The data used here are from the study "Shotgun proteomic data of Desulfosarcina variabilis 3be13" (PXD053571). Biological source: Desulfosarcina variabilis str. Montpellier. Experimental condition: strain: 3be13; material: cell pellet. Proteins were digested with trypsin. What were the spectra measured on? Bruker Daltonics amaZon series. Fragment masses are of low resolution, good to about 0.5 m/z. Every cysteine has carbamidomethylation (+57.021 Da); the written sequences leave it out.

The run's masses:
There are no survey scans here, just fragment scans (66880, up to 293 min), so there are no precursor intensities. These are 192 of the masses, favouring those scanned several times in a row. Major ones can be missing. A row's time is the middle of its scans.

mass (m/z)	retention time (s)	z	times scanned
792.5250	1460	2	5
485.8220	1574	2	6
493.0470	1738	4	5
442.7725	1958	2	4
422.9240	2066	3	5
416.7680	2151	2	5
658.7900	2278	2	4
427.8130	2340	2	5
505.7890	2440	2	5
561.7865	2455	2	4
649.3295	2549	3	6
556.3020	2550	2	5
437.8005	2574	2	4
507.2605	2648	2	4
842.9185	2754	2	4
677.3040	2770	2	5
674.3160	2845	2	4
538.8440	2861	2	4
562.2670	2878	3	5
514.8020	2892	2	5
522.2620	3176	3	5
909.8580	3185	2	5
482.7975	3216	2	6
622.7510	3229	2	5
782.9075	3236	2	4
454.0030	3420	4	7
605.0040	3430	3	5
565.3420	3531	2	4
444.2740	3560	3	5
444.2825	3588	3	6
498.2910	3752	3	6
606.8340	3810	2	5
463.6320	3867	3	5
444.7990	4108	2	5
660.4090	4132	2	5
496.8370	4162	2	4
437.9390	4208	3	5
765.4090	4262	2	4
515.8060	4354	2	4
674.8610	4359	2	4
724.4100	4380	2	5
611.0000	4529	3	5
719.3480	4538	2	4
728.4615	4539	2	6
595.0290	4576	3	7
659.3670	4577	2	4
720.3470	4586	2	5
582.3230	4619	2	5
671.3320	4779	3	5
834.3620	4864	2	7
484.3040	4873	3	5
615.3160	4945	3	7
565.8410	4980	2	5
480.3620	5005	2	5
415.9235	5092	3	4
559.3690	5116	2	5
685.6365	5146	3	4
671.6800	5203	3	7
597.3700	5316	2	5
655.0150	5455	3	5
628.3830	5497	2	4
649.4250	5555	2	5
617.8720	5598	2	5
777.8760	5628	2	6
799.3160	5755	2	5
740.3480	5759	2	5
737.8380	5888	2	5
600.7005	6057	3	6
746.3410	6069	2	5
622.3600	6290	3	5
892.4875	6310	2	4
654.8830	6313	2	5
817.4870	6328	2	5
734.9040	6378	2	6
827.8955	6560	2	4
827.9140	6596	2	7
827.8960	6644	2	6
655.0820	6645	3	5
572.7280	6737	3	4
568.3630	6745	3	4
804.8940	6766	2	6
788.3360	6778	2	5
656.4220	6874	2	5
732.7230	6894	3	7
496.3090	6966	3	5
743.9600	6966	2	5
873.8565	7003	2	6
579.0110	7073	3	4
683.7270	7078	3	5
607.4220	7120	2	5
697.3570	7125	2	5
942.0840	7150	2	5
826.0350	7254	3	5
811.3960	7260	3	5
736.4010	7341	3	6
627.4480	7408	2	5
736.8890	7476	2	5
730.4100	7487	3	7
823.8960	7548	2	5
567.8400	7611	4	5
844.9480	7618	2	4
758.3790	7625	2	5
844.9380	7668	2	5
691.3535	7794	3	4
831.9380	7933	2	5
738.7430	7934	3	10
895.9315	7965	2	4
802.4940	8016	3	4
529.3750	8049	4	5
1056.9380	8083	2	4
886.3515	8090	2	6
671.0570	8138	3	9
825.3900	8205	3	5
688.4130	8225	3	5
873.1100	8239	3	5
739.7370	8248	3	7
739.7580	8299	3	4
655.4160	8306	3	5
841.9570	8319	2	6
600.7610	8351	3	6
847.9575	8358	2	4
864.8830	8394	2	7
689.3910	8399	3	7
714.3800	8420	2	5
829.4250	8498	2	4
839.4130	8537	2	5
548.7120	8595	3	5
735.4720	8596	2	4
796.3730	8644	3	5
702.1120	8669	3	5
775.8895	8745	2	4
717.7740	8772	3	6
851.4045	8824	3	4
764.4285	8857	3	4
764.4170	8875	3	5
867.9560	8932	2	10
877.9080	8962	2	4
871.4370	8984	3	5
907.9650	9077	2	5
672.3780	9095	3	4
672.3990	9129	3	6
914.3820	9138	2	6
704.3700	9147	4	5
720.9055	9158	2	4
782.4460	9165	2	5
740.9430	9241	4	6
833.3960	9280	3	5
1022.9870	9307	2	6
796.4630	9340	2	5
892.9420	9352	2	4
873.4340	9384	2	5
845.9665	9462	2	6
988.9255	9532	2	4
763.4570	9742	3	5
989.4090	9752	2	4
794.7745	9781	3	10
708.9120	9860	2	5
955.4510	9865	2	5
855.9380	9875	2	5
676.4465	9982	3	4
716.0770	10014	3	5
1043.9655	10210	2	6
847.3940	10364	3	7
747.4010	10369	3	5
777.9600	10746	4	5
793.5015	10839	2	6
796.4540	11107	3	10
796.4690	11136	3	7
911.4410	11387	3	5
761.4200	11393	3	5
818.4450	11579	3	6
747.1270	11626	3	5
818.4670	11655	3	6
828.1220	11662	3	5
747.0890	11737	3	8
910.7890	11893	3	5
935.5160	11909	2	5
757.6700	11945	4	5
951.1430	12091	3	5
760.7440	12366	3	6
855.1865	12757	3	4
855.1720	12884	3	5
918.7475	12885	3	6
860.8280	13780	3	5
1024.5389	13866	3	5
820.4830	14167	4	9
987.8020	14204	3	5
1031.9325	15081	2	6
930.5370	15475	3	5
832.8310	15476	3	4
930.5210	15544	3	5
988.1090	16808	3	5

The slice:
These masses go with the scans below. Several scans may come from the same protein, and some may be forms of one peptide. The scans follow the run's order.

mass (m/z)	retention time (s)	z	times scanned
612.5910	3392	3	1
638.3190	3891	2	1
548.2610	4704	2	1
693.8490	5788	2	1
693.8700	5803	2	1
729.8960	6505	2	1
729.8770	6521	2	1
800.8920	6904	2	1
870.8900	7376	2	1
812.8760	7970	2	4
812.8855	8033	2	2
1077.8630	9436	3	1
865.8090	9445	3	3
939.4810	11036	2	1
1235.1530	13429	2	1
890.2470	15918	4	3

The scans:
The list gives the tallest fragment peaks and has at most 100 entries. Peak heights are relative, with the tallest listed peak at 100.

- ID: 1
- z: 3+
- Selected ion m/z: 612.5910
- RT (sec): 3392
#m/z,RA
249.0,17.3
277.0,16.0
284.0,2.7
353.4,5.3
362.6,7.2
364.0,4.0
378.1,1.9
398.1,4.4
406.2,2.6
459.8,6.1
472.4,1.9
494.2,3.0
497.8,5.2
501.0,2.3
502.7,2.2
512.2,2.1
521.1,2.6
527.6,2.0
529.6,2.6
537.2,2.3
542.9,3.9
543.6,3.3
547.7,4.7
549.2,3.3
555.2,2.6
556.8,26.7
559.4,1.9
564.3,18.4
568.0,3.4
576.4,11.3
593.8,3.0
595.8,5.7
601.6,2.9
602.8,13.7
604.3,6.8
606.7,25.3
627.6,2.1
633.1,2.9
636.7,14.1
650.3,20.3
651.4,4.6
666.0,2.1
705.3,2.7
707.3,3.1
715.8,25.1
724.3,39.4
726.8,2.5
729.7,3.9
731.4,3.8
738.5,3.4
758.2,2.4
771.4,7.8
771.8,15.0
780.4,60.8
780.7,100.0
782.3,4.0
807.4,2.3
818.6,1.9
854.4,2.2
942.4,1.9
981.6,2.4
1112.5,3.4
Top candidate: YIEMDKCTACGECAK [0.99]
From: 4Fe-4S ferredoxin (DSCO28_39880, A0A5K7ZTA4, Desulfosarcina ovata)
Peaks accounted for: 398.1 [y7²⁺]; 406.2 [b3]; 537.2 [b4]; 556.8 [b9²⁺]; 564.3 [y5]; 606.7 [p-H2O³⁺]; 636.7 [b10²⁺]; 650.3 [y11²⁺]; 715.8 [y12²⁺]; 724.3 [y6]; 771.8 [y13-NH3²⁺ or y13-H2O²⁺]; 780.7 [y13²⁺]; 1112.5 [b9]

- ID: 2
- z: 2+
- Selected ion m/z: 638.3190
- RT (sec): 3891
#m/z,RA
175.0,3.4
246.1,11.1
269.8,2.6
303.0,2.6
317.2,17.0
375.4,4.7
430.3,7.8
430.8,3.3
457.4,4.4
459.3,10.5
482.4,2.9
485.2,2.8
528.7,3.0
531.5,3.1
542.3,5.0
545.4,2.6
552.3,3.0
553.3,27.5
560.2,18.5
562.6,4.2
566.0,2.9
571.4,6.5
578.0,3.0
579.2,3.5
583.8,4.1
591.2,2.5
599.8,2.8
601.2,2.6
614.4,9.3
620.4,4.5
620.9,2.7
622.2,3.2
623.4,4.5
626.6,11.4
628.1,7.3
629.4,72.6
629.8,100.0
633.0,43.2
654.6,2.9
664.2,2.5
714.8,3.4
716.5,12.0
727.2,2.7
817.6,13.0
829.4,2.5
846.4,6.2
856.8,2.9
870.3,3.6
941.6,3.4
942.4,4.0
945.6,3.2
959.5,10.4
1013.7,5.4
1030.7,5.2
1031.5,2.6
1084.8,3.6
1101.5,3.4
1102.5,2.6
Top candidate: GLCGATANTIAAR [0.99]
From: Carbon monoxide dehydrogenase (cooS_3, A0A5K7ZYT8, Desulfosarcina ovata)
Peaks accounted for: 246.1 [y2]; 317.2 [y3]; 430.3 [y4]; 459.3 [b5]; 531.5 [y5]; 542.3 [b6-H2O]; 553.3 [y11²⁺]; 560.2 [b6]; 629.4 [p-H2O²⁺]; 716.5 [y7]; 817.6 [y8]; 829.4 [b9-NH3]; 846.4 [b9]; 941.6 [b10-H2O]; 942.4 [b10-NH3]; 945.6 [y10]; 959.5 [b10]; 1030.7 [b11]; 1031.5 [b11 13C]; 1101.5 [b12]; 1102.5 [b12 13C]

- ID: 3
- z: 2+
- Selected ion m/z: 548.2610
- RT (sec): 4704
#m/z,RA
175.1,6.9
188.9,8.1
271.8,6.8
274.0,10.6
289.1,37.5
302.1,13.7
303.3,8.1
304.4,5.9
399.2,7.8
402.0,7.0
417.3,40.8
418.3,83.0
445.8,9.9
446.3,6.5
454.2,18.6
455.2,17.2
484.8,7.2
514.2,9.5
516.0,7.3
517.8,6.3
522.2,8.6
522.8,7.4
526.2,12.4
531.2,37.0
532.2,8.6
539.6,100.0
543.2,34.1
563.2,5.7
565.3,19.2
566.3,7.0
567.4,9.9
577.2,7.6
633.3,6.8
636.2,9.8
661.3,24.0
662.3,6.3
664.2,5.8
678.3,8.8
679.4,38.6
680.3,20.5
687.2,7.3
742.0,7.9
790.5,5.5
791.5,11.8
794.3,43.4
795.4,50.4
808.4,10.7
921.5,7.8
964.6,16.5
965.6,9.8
Top candidate: MGIDNFENR [0.99]
From: Carbon monoxide dehydrogenase (cooS_3, A0A5K7ZYT8, Desulfosarcina ovata)
Peaks accounted for: 175.1 [y1]; 188.9 [b2]; 289.1 [y2]; 302.1 [b3]; 399.2 [b4-H2O]; 417.3 [b4]; 418.3 [y3]; 454.2 [y7²⁺]; 514.2 [b5-NH3]; 531.2 [b5]; 532.2 [b5 13C]; 539.6 [p-H2O²⁺]; 565.3 [y4]; 566.3 [y4 13C]; 661.3 [b6-NH3 or y5-H2O]; 678.3 [b6]; 679.4 [y5]; 680.3 [y5 13C]; 790.5 [b7-NH3]; 794.3 [y6]; 921.5 [b8]; 964.6 [y8]; 965.6 [y8 13C]

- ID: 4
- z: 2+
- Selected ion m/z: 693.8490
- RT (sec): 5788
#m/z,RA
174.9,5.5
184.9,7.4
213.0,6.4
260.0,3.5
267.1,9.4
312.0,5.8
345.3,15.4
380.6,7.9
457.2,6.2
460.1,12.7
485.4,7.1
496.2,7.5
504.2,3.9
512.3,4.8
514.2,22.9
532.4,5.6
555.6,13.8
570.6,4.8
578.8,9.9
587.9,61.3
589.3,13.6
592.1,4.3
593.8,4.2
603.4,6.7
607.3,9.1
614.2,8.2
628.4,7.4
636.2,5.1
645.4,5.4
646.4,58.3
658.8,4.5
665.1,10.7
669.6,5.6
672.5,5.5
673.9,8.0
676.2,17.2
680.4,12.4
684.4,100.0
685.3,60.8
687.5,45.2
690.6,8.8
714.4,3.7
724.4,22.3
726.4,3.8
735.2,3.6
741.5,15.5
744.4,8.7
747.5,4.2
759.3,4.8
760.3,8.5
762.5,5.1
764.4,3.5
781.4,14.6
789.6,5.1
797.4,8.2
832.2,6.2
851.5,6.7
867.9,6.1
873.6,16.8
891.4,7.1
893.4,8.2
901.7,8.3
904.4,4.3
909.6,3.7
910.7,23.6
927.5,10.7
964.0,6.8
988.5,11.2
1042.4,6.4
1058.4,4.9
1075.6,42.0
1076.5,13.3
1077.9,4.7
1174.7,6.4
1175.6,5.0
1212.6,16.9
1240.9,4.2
Top candidate: VLVSDNLGEDGIR [0.99]
From: D-3-phosphoglycerate dehydrogenase (serA_2, A0A5K7ZZ24, Desulfosarcina ovata)
Peaks accounted for: 213.0 [b2]; 345.3 [y3]; 460.1 [y4]; 496.2 [b5-H2O]; 514.2 [b5]; 587.9 [y11²⁺]; 589.3 [y5]; 646.4 [y6]; 724.4 [b7-NH3]; 741.5 [b7]; 781.4 [b8-NH3]; 873.6 [y8]; 909.6 [b9-H2O]; 927.5 [b9]; 988.5 [y9]; 1042.4 [b10]; 1075.6 [y10]; 1076.5 [y10 13C]; 1174.7 [y11]; 1175.6 [y11 13C]; 1212.6 [b12]

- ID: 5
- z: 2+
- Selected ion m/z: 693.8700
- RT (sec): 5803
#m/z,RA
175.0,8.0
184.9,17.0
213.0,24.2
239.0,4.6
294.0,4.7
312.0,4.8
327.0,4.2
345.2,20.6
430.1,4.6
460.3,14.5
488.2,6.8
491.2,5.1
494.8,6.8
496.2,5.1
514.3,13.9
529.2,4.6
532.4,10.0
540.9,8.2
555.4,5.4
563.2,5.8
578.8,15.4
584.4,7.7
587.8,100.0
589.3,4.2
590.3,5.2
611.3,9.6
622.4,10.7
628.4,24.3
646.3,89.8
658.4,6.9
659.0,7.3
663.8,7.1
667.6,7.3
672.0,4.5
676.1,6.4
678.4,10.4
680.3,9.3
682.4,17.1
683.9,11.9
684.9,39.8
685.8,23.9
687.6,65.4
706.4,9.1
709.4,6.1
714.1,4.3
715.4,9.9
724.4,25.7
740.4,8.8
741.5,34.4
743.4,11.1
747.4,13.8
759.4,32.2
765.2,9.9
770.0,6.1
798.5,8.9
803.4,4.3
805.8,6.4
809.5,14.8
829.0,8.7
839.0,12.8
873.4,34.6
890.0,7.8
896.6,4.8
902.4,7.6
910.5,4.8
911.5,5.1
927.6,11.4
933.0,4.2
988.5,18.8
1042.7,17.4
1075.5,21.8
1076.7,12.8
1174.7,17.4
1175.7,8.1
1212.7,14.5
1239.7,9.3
Same precursor as scan 4 and at about the same time. Shared peaks include scan 4's y4, y5, y6, y8, y9, y10, y11 and y11²⁺.
Top candidate: VLVSDNLGEDGIR [0.99]
From: D-3-phosphoglycerate dehydrogenase (serA_2, A0A5K7ZZ24, Desulfosarcina ovata)
Peaks accounted for: 175.0 [y1]; 213.0 [b2]; 345.2 [y3]; 460.3 [y4]; 494.8 [y9²⁺]; 496.2 [b5-H2O]; 514.3 [b5]; 587.8 [y11²⁺]; 589.3 [y5]; 611.3 [b6-NH3]; 628.4 [b6]; 646.3 [y6]; 684.9 [p-H2O²⁺]; 724.4 [b7-NH3]; 741.5 [b7]; 759.4 [y7]; 798.5 [b8]; 873.4 [y8]; 910.5 [b9-NH3]; 927.6 [b9]; 988.5 [y9]; 1042.7 [b10]; 1075.5 [y10]; 1076.7 [y10 13C]; 1174.7 [y11]; 1175.7 [y11 13C]; 1212.7 [b12]

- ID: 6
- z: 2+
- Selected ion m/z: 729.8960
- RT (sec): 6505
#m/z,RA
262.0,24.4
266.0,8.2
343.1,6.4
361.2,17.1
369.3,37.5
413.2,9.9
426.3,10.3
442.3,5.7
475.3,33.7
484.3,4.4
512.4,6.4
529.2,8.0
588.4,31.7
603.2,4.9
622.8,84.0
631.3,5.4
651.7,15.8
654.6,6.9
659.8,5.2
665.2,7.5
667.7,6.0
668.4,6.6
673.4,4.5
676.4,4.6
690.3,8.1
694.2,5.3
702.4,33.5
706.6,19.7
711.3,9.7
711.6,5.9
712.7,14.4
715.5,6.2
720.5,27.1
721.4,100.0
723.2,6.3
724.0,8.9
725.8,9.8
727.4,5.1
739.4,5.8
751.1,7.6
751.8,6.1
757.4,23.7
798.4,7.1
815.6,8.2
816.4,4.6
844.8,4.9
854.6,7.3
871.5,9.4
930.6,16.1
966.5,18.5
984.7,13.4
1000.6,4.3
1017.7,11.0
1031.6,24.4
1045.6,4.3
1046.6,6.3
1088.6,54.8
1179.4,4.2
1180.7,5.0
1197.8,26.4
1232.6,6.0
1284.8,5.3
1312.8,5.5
Top candidate: GVVDASDLNLNVSR [0.99]
From: Chaperone protein HtpG (htpG, A0A5K7Z7G9, Desulfosarcina widdelii)
Peaks accounted for: 361.2 [y3]; 442.3 [b5]; 475.3 [y4]; 588.4 [y5]; 702.4 [y6]; 739.4 [b8-H2O]; 757.4 [b8]; 798.4 [y7-NH3]; 815.6 [y7]; 816.4 [y7 13C]; 871.5 [b9]; 930.6 [y8]; 966.5 [b10-H2O]; 984.7 [b10]; 1000.6 [y9-NH3]; 1017.7 [y9]; 1088.6 [y10]; 1180.7 [b12-NH3]; 1197.8 [b12]

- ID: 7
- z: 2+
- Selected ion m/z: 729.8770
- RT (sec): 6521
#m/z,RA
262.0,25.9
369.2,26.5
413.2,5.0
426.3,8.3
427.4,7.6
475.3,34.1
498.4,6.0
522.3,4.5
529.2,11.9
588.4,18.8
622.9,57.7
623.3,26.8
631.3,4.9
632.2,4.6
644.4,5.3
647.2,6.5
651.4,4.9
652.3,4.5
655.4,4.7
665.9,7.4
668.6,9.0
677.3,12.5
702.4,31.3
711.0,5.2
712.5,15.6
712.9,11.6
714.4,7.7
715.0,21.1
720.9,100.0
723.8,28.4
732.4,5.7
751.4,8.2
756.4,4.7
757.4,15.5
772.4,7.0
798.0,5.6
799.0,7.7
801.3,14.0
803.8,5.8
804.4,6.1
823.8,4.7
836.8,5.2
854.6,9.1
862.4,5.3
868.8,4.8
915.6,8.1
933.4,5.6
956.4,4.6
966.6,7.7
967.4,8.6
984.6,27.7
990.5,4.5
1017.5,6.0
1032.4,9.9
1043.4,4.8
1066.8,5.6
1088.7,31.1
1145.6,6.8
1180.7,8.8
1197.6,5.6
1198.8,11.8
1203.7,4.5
Same precursor as scan 6 and at about the same time. Recurring here: scan 6's b8, b10, b12, y4, y5, y6, y9 and y10.
Top candidate: GVVDASDLNLNVSR [0.99]
From: Chaperone protein HtpG (htpG, A0A5K7Z7G9, Desulfosarcina widdelii)
Peaks accounted for: 475.3 [y4]; 529.2 [b6]; 588.4 [y5]; 644.4 [b7]; 702.4 [y6]; 720.9 [p-H2O²⁺]; 757.4 [b8]; 966.6 [b10-H2O]; 984.6 [b10]; 1017.5 [y9]; 1088.7 [y10]; 1197.6 [b12]; 1203.7 [y11]

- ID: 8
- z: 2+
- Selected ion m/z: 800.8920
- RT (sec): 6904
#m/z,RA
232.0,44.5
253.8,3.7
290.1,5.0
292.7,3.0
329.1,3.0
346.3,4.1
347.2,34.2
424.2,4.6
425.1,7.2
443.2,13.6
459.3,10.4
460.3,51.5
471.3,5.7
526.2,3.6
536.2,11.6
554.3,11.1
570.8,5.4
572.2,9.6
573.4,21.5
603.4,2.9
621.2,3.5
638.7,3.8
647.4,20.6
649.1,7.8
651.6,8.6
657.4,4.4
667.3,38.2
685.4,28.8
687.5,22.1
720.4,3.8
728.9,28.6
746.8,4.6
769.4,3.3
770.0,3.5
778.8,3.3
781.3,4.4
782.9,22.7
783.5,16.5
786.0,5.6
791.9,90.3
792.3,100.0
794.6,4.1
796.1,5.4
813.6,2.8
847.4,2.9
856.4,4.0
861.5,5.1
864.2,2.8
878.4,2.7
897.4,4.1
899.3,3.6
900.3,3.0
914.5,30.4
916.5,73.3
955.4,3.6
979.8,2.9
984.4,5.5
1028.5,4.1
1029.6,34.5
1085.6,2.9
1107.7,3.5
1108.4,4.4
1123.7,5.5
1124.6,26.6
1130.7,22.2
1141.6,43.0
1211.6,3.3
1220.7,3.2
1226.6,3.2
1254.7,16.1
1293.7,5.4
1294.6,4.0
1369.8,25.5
Top candidate: GSYYTLNDNIIN(deam)GR [0.99]
From: Carbon monoxide dehydrogenase (cooS_3, A0A5K7ZYT8, Desulfosarcina ovata)
Peaks accounted for: 232.0 [y2]; 329.1 [y3-H2O]; 347.2 [y3]; 443.2 [a4 or y4-NH3]; 460.3 [y4]; 471.3 [b4]; 554.3 [b5-H2O]; 572.2 [b5]; 573.4 [y5]; 647.4 [y11²⁺]; 657.4 [a6]; 667.3 [b6-H2O]; 685.4 [b6]; 687.5 [y6]; 728.9 [y12²⁺]; 781.3 [b7-H2O]; 792.3 [p-H2O²⁺]; 897.4 [b8-NH3]; 914.5 [b8]; 916.5 [y8]; 1028.5 [b9]; 1029.6 [y9]; 1123.7 [b10-H2O]; 1124.6 [b10-NH3]; 1130.7 [y10]; 1141.6 [b10]; 1254.7 [b11]; 1293.7 [y11]; 1294.6 [y11 13C]; 1369.8 [b12]

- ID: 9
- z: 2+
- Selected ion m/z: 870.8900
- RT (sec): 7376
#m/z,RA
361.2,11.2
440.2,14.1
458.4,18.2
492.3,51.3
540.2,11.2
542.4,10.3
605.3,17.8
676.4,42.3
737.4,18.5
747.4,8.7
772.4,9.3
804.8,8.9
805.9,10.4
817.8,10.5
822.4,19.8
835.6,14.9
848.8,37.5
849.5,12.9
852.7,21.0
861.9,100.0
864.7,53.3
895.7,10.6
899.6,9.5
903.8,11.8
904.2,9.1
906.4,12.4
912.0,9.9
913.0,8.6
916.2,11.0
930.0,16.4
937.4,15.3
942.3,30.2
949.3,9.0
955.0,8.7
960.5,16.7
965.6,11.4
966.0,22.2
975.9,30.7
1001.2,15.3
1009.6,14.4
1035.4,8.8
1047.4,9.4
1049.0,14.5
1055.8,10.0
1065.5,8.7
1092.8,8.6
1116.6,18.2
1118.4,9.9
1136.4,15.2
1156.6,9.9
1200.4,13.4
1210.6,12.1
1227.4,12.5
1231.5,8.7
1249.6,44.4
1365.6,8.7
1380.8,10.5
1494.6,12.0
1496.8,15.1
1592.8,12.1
Top candidate: VFDSEEAASEAIMEGR [0.90]
From: Dihydroxy-acid dehydratase (ilvD, A0A5K7ZGM7, Desulfosarcina ovata)
Peaks accounted for: 361.2 [y3]; 492.3 [y4]; 605.3 [y5]; 676.4 [y6]; 849.5 [b8]; 861.9 [p-H2O²⁺]; 1047.4 [b10-H2O]; 1065.5 [b10]; 1136.4 [b11]; 1231.5 [b12-H2O]; 1249.6 [b12]; 1494.6 [y14]

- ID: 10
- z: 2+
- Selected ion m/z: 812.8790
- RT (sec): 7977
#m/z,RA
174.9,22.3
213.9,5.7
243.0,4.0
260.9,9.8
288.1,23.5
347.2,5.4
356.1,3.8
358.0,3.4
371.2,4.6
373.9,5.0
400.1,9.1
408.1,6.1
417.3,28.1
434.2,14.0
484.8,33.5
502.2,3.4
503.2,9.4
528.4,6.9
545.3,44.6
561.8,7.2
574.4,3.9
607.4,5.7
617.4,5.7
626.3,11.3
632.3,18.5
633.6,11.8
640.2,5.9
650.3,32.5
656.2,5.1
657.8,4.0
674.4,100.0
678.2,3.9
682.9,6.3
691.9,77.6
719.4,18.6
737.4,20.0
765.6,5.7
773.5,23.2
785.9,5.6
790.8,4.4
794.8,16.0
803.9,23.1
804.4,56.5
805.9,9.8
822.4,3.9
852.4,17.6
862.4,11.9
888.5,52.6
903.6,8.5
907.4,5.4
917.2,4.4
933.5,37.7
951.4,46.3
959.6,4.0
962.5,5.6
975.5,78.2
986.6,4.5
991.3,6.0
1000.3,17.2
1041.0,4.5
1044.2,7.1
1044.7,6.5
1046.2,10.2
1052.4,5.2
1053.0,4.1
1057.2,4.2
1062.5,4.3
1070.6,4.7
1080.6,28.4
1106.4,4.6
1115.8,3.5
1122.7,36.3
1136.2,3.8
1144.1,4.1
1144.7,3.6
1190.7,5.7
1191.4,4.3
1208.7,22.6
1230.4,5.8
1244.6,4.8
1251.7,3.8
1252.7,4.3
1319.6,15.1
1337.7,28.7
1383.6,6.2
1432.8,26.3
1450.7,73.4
Top candidate: EIMEFSDVEKEIR [0.99]
From: Uncharacterized protein (DSCO28_46450, A0A5K7ZV25, Desulfosarcina ovata)
Peaks accounted for: 243.0 [b2]; 288.1 [y2]; 356.1 [b3-H2O]; 400.1 [y3-NH3]; 417.3 [y3]; 503.2 [b4]; 528.4 [y4-NH3]; 545.3 [y4]; 561.8 [y9²⁺]; 626.3 [y10²⁺]; 632.3 [b5-H2O]; 650.3 [b5]; 674.4 [y5]; 691.9 [y11²⁺]; 719.4 [b6-H2O]; 737.4 [b6]; 773.5 [y6]; 803.9 [p-H2O²⁺]; 852.4 [b7]; 888.5 [y7]; 933.5 [b8-H2O]; 951.4 [b8]; 975.5 [y8]; 1052.4 [a9]; 1062.5 [b9-H2O]; 1080.6 [b9]; 1122.7 [y9]; 1190.7 [b10-H2O]; 1208.7 [b10]; 1251.7 [y10]; 1319.6 [b11-H2O]; 1337.7 [b11]; 1432.8 [b12-H2O]; 1450.7 [b12]

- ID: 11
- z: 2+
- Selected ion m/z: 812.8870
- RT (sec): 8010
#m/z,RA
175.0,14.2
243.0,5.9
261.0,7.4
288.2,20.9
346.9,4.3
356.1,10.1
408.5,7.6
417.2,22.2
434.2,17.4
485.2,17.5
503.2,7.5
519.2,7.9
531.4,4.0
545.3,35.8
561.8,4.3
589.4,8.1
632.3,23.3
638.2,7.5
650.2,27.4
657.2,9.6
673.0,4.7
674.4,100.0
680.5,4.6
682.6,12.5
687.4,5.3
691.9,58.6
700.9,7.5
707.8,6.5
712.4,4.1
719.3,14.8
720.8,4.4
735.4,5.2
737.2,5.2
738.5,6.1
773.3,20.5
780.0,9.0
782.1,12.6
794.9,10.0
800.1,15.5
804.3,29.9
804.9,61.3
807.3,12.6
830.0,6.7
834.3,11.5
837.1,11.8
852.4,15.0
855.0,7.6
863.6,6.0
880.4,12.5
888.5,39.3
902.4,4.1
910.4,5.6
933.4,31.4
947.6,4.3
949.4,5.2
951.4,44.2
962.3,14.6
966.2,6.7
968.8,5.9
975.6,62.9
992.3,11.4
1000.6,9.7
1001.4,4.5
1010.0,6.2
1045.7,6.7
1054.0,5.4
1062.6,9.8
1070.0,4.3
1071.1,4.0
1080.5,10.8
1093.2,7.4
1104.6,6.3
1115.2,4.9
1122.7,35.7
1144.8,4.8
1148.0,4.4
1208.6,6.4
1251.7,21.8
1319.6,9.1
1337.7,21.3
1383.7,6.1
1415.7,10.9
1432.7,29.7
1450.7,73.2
The same precursor as scan 10. Recurring here: scan 10's y4, y5, y7, y8, y9, y9²⁺, y10 and y11²⁺.
Top candidate: EIMEFSDVEKEIR [0.99]
From: Uncharacterized protein (DSCO28_46450, A0A5K7ZV25, Desulfosarcina ovata)
Peaks accounted for: 243.0 [b2]; 288.2 [y2]; 356.1 [b3-H2O]; 417.2 [y3]; 485.2 [b4-H2O]; 503.2 [b4]; 545.3 [y4]; 561.8 [y9²⁺]; 632.3 [b5-H2O]; 650.2 [b5]; 674.4 [y5]; 691.9 [y11²⁺]; 719.3 [b6-H2O]; 737.2 [b6]; 834.3 [b7-H2O]; 852.4 [b7]; 888.5 [y7]; 933.4 [b8-H2O]; 951.4 [b8]; 975.6 [y8]; 1080.5 [b9]; 1104.6 [y9-H2O]; 1122.7 [y9]; 1208.6 [b10]; 1251.7 [y10]; 1319.6 [b11-H2O]; 1337.7 [b11]; 1432.7 [b12-H2O]; 1450.7 [b12]

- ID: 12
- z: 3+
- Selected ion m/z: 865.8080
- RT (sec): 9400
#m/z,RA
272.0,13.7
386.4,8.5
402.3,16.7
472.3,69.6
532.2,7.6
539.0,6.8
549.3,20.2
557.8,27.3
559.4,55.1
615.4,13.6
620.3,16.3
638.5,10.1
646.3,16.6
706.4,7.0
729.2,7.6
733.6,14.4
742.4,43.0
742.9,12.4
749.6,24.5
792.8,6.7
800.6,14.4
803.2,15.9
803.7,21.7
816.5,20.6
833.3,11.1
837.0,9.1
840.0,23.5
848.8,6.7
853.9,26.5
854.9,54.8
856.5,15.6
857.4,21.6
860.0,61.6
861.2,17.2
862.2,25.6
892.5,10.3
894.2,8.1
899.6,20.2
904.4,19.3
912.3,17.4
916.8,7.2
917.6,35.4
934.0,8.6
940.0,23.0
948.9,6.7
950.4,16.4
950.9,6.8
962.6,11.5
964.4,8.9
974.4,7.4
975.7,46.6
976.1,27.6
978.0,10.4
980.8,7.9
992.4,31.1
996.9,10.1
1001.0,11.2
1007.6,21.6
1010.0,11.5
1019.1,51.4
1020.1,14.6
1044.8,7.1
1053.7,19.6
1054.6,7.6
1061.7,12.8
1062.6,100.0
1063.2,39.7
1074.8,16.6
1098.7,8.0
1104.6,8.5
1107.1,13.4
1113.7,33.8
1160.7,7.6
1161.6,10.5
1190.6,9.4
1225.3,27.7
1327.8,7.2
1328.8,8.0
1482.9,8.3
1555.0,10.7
Top candidate: AGQFAELSIPGKGEIPIGIASSPVEK [0.90]
From: Heterodisulfide reductase subunit F (hdrF_2, A0A5K7ZS55, Desulfosarcina ovata)
Peaks accounted for: 472.3 [y4]; 559.4 [y5]; 646.3 [y6]; 840.0 [y17²⁺]; 854.9 [b17²⁺]; 860.0 [p-H2O³⁺]; 899.6 [b9-H2O]; 917.6 [b9]; 940.0 [y19²⁺ or b19²⁺]; 975.7 [b20²⁺]; 996.9 [y20²⁺]; 1019.1 [b21²⁺]; 1053.7 [b22-H2O²⁺ or b11-H2O]; 1062.6 [b22²⁺]; 1160.7 [b24²⁺]; 1225.3 [b25²⁺ or y24-H2O²⁺]

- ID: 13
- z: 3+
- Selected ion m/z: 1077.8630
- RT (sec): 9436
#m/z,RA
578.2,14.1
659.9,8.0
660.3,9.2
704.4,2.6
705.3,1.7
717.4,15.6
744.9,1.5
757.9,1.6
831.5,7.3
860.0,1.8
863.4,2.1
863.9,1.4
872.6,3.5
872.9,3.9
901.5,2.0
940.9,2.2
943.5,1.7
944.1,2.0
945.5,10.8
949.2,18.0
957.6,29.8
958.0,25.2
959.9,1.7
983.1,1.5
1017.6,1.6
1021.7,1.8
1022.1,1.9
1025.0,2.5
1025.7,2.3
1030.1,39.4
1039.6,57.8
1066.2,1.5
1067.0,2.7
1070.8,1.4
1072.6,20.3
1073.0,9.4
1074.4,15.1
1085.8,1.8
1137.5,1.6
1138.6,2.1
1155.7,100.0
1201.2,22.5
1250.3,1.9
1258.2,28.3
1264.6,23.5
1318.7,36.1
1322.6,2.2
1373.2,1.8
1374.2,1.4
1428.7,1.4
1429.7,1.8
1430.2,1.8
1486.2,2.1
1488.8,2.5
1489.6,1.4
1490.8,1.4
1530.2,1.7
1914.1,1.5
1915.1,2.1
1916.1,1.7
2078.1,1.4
Top candidate: LNIFTDPQRPMTVTEGIYPINNPDENSR [0.99]
From: Corrinoid/iron-sulfur protein large subunit (DSCO28_59720, A0A5K7ZZ20, Desulfosarcina ovata)
Peaks accounted for: 578.2 [y10²⁺]; 659.9 [y11²⁺]; 704.4 [b6]; 717.4 [y6]; 831.5 [y7]; 863.4 [b15-H2O²⁺]; 872.9 [b15²⁺]; 945.5 [y8]; 957.6 [b17²⁺]; 1025.7 [y18²⁺]; 1030.1 [b18-H2O²⁺]; 1074.4 [y19²⁺]; 1138.6 [y10-NH3]; 1155.7 [y10]; 1201.2 [b21²⁺]; 1258.2 [b22²⁺]; 1264.6 [y22²⁺]; 1318.7 [y11]; 1322.6 [y23²⁺]; 1486.2 [b26²⁺]; 1488.8 [y13]; 1489.6 [y13 13C]

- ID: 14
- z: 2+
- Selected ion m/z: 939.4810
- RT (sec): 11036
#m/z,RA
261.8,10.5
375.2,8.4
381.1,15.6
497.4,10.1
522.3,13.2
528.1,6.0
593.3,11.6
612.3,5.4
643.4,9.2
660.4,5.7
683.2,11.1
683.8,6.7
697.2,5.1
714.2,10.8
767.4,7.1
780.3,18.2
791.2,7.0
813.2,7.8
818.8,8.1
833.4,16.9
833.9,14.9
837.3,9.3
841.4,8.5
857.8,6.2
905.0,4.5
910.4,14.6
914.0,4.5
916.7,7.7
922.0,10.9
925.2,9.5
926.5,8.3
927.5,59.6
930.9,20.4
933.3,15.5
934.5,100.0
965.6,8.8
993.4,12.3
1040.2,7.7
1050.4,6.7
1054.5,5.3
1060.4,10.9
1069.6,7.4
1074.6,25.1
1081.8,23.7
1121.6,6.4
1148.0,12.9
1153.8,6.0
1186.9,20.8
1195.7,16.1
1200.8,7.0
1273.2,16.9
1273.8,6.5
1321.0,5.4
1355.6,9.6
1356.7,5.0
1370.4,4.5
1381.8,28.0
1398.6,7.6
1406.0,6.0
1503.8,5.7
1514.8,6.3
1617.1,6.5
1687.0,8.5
Top candidate: LVNGIDANFPPFAFIDK [0.99]
From: Amino acid ABC transporter substrate-binding protein (DSCO28_45190, A0A5K7ZUP0, Desulfosarcina ovata)
Peaks accounted for: 375.2 [y3]; 497.4 [b5]; 522.3 [y4]; 593.3 [y5]; 612.3 [b6]; 683.2 [b7]; 767.4 [y14-H2O²⁺]; 780.3 [b8-NH3]; 833.4 [y15²⁺]; 837.3 [y7]; 926.5 [b9-H2O]; 927.5 [b9-NH3]; 934.5 [y8]; 1081.8 [y9]; 1121.6 [b11-NH3]; 1195.7 [y10]; 1381.8 [y12]; 1503.8 [b14]; 1617.1 [b15]

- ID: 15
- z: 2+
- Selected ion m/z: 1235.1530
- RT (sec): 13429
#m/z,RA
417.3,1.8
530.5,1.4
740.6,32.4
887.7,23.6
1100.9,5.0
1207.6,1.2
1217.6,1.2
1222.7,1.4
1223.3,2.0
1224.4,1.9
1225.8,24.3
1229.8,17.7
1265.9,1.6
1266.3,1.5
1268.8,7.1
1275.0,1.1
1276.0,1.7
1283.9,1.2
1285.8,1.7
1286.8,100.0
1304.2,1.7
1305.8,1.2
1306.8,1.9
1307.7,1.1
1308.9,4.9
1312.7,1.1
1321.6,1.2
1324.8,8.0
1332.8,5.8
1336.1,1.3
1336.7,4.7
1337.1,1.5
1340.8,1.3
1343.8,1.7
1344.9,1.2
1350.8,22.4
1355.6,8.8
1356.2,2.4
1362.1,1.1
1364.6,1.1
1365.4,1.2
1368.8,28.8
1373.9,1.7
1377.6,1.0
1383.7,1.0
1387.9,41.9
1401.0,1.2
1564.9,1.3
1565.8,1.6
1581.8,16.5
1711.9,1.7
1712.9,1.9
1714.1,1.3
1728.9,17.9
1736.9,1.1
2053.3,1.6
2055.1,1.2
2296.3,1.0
Top candidate: YGSIVVLSDFTGENVFPLLLER via the M+1 peak [0.90]
From: Corrinoid/iron-sulfur protein large subunit (DSCO28_59720, A0A5K7ZZ20, Desulfosarcina ovata)
Peaks accounted for: 417.3 [y3]; 530.5 [y4]; 740.6 [y6]; 887.7 [y7]; 1100.9 [y9]; 1225.8 [p-H2O²⁺]; 1229.8 [y10]; 1268.8 [y11-H2O]; 1286.8 [y11]; 1350.8 [b13-H2O]; 1368.8 [b13]; 1387.9 [y12]; 1581.8 [b15]; 1728.9 [b16]

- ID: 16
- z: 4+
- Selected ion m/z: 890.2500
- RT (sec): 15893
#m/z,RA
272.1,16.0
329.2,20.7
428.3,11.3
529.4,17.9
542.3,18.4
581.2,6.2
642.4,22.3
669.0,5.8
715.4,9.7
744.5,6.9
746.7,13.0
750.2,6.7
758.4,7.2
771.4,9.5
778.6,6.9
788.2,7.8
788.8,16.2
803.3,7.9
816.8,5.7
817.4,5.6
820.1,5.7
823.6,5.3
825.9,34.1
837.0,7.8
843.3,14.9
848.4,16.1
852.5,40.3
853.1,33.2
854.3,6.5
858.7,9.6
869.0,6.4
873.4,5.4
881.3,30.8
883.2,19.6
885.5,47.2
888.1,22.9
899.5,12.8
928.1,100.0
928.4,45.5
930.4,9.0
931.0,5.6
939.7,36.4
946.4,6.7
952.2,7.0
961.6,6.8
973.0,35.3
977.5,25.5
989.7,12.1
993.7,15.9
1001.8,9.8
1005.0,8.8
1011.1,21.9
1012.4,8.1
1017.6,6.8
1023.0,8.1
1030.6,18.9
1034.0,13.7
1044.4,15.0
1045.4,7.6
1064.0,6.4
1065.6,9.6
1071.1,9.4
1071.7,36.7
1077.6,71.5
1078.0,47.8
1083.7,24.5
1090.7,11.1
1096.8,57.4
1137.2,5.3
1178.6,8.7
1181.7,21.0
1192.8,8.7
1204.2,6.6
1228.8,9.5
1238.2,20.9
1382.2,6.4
Top candidate: IKHQEIVIPGYAAAIVGDVEEELPGWTITVGPR [0.90]
From: a variant or close relative of Corrinoid/iron-sulfur protein large subunit (DSCO28_59720, A0A5K7ZZ20, Desulfosarcina ovata)
Peaks accounted for: 272.1 [y2]; 329.2 [y3]; 428.3 [y4]; 529.4 [y5]; 542.3 [y10²⁺]; 642.4 [y6]; 746.7 [b14²⁺]; 825.9 [b23³⁺]; 848.4 [b7]; 852.5 [b16²⁺]; 881.3 [b17²⁺]; 899.5 [y16²⁺]; 928.1 [y17²⁺]; 961.6 [b8]; 973.0 [b27³⁺]; 977.5 [y18²⁺]; 1030.6 [a9]; 1034.0 [y19²⁺]; 1065.6 [y10-H2O]; 1077.6 [b30³⁺]; 1083.7 [y10]; 1178.6 [y11-H2O]; 1181.7 [b22²⁺]; 1238.2 [b23²⁺]

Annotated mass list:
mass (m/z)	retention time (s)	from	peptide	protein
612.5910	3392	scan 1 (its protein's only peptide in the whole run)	YIEMDKCTACGECAK	4Fe-4S ferredoxin (A0A5K7ZTA4) (rests on one peptide)
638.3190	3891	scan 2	GLCGATANTIAAR	Carbon monoxide dehydrogenase (A0A5K7ZYT8)
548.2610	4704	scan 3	MGIDNFENR	Carbon monoxide dehydrogenase (A0A5K7ZYT8)
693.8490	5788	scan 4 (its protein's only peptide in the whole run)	VLVSDNLGEDGIR	D-3-phosphoglycerate dehydrogenase (A0A5K7ZZ24) (rests on one peptide)
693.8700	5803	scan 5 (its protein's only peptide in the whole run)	VLVSDNLGEDGIR	D-3-phosphoglycerate dehydrogenase (A0A5K7ZZ24) (rests on one peptide)
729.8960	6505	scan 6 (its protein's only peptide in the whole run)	GVVDASDLNLNVSR	htpG (rests on one peptide)
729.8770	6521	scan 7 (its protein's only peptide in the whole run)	GVVDASDLNLNVSR	htpG (rests on one peptide)
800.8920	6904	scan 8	GSYYTLNDNIIN(deam)GR	Carbon monoxide dehydrogenase (A0A5K7ZYT8)
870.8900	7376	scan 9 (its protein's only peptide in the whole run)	VFDSEEAASEAIMEGR	ilvD (rests on one peptide)
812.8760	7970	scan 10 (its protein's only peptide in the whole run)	EIMEFSDVEKEIR	Uncharacterized protein (A0A5K7ZV25) (rests on one peptide)
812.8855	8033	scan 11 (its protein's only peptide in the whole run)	EIMEFSDVEKEIR	Uncharacterized protein (A0A5K7ZV25) (rests on one peptide)
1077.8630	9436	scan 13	LNIFTDPQRPMTVTEGIYPINNPDENSR	Corrinoid/iron-sulfur protein large subunit (A0A5K7ZZ20)
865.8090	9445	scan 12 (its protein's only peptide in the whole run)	AGQFAELSIPGKGEIPIGIASSPVEK	Heterodisulfide reductase subunit F (A0A5K7ZS55) (rests on one peptide)
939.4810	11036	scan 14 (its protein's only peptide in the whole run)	LVNGIDANFPPFAFIDK	Amino acid ABC transporter substrate-binding protein (A0A5K7ZUP0) (rests on one peptide)
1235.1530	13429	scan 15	YGSIVVLSDFTGENVFPLLLER via the M+1 peak	Corrinoid/iron-sulfur protein large subunit (A0A5K7ZZ20)
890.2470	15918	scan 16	IKHQEIVIPGYAAAIVGDVEEELPGWTITVGPR	a variant or close relative of Corrinoid/iron-sulfur protein large subunit (A0A5K7ZZ20)

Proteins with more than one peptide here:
- Scans 2, 3 and 8: 3 peptides of Carbon monoxide dehydrogenase (cooS_3, A0A5K7ZYT8, Desulfosarcina ovata). These scans cover residues 91-103, 416-424 and 456-469 of its 680 residues.
- Scans 13, 15 and 16: 3 peptides of Corrinoid/iron-sulfur protein large subunit (DSCO28_59720, A0A5K7ZZ20, Desulfosarcina ovata) or of its close relatives.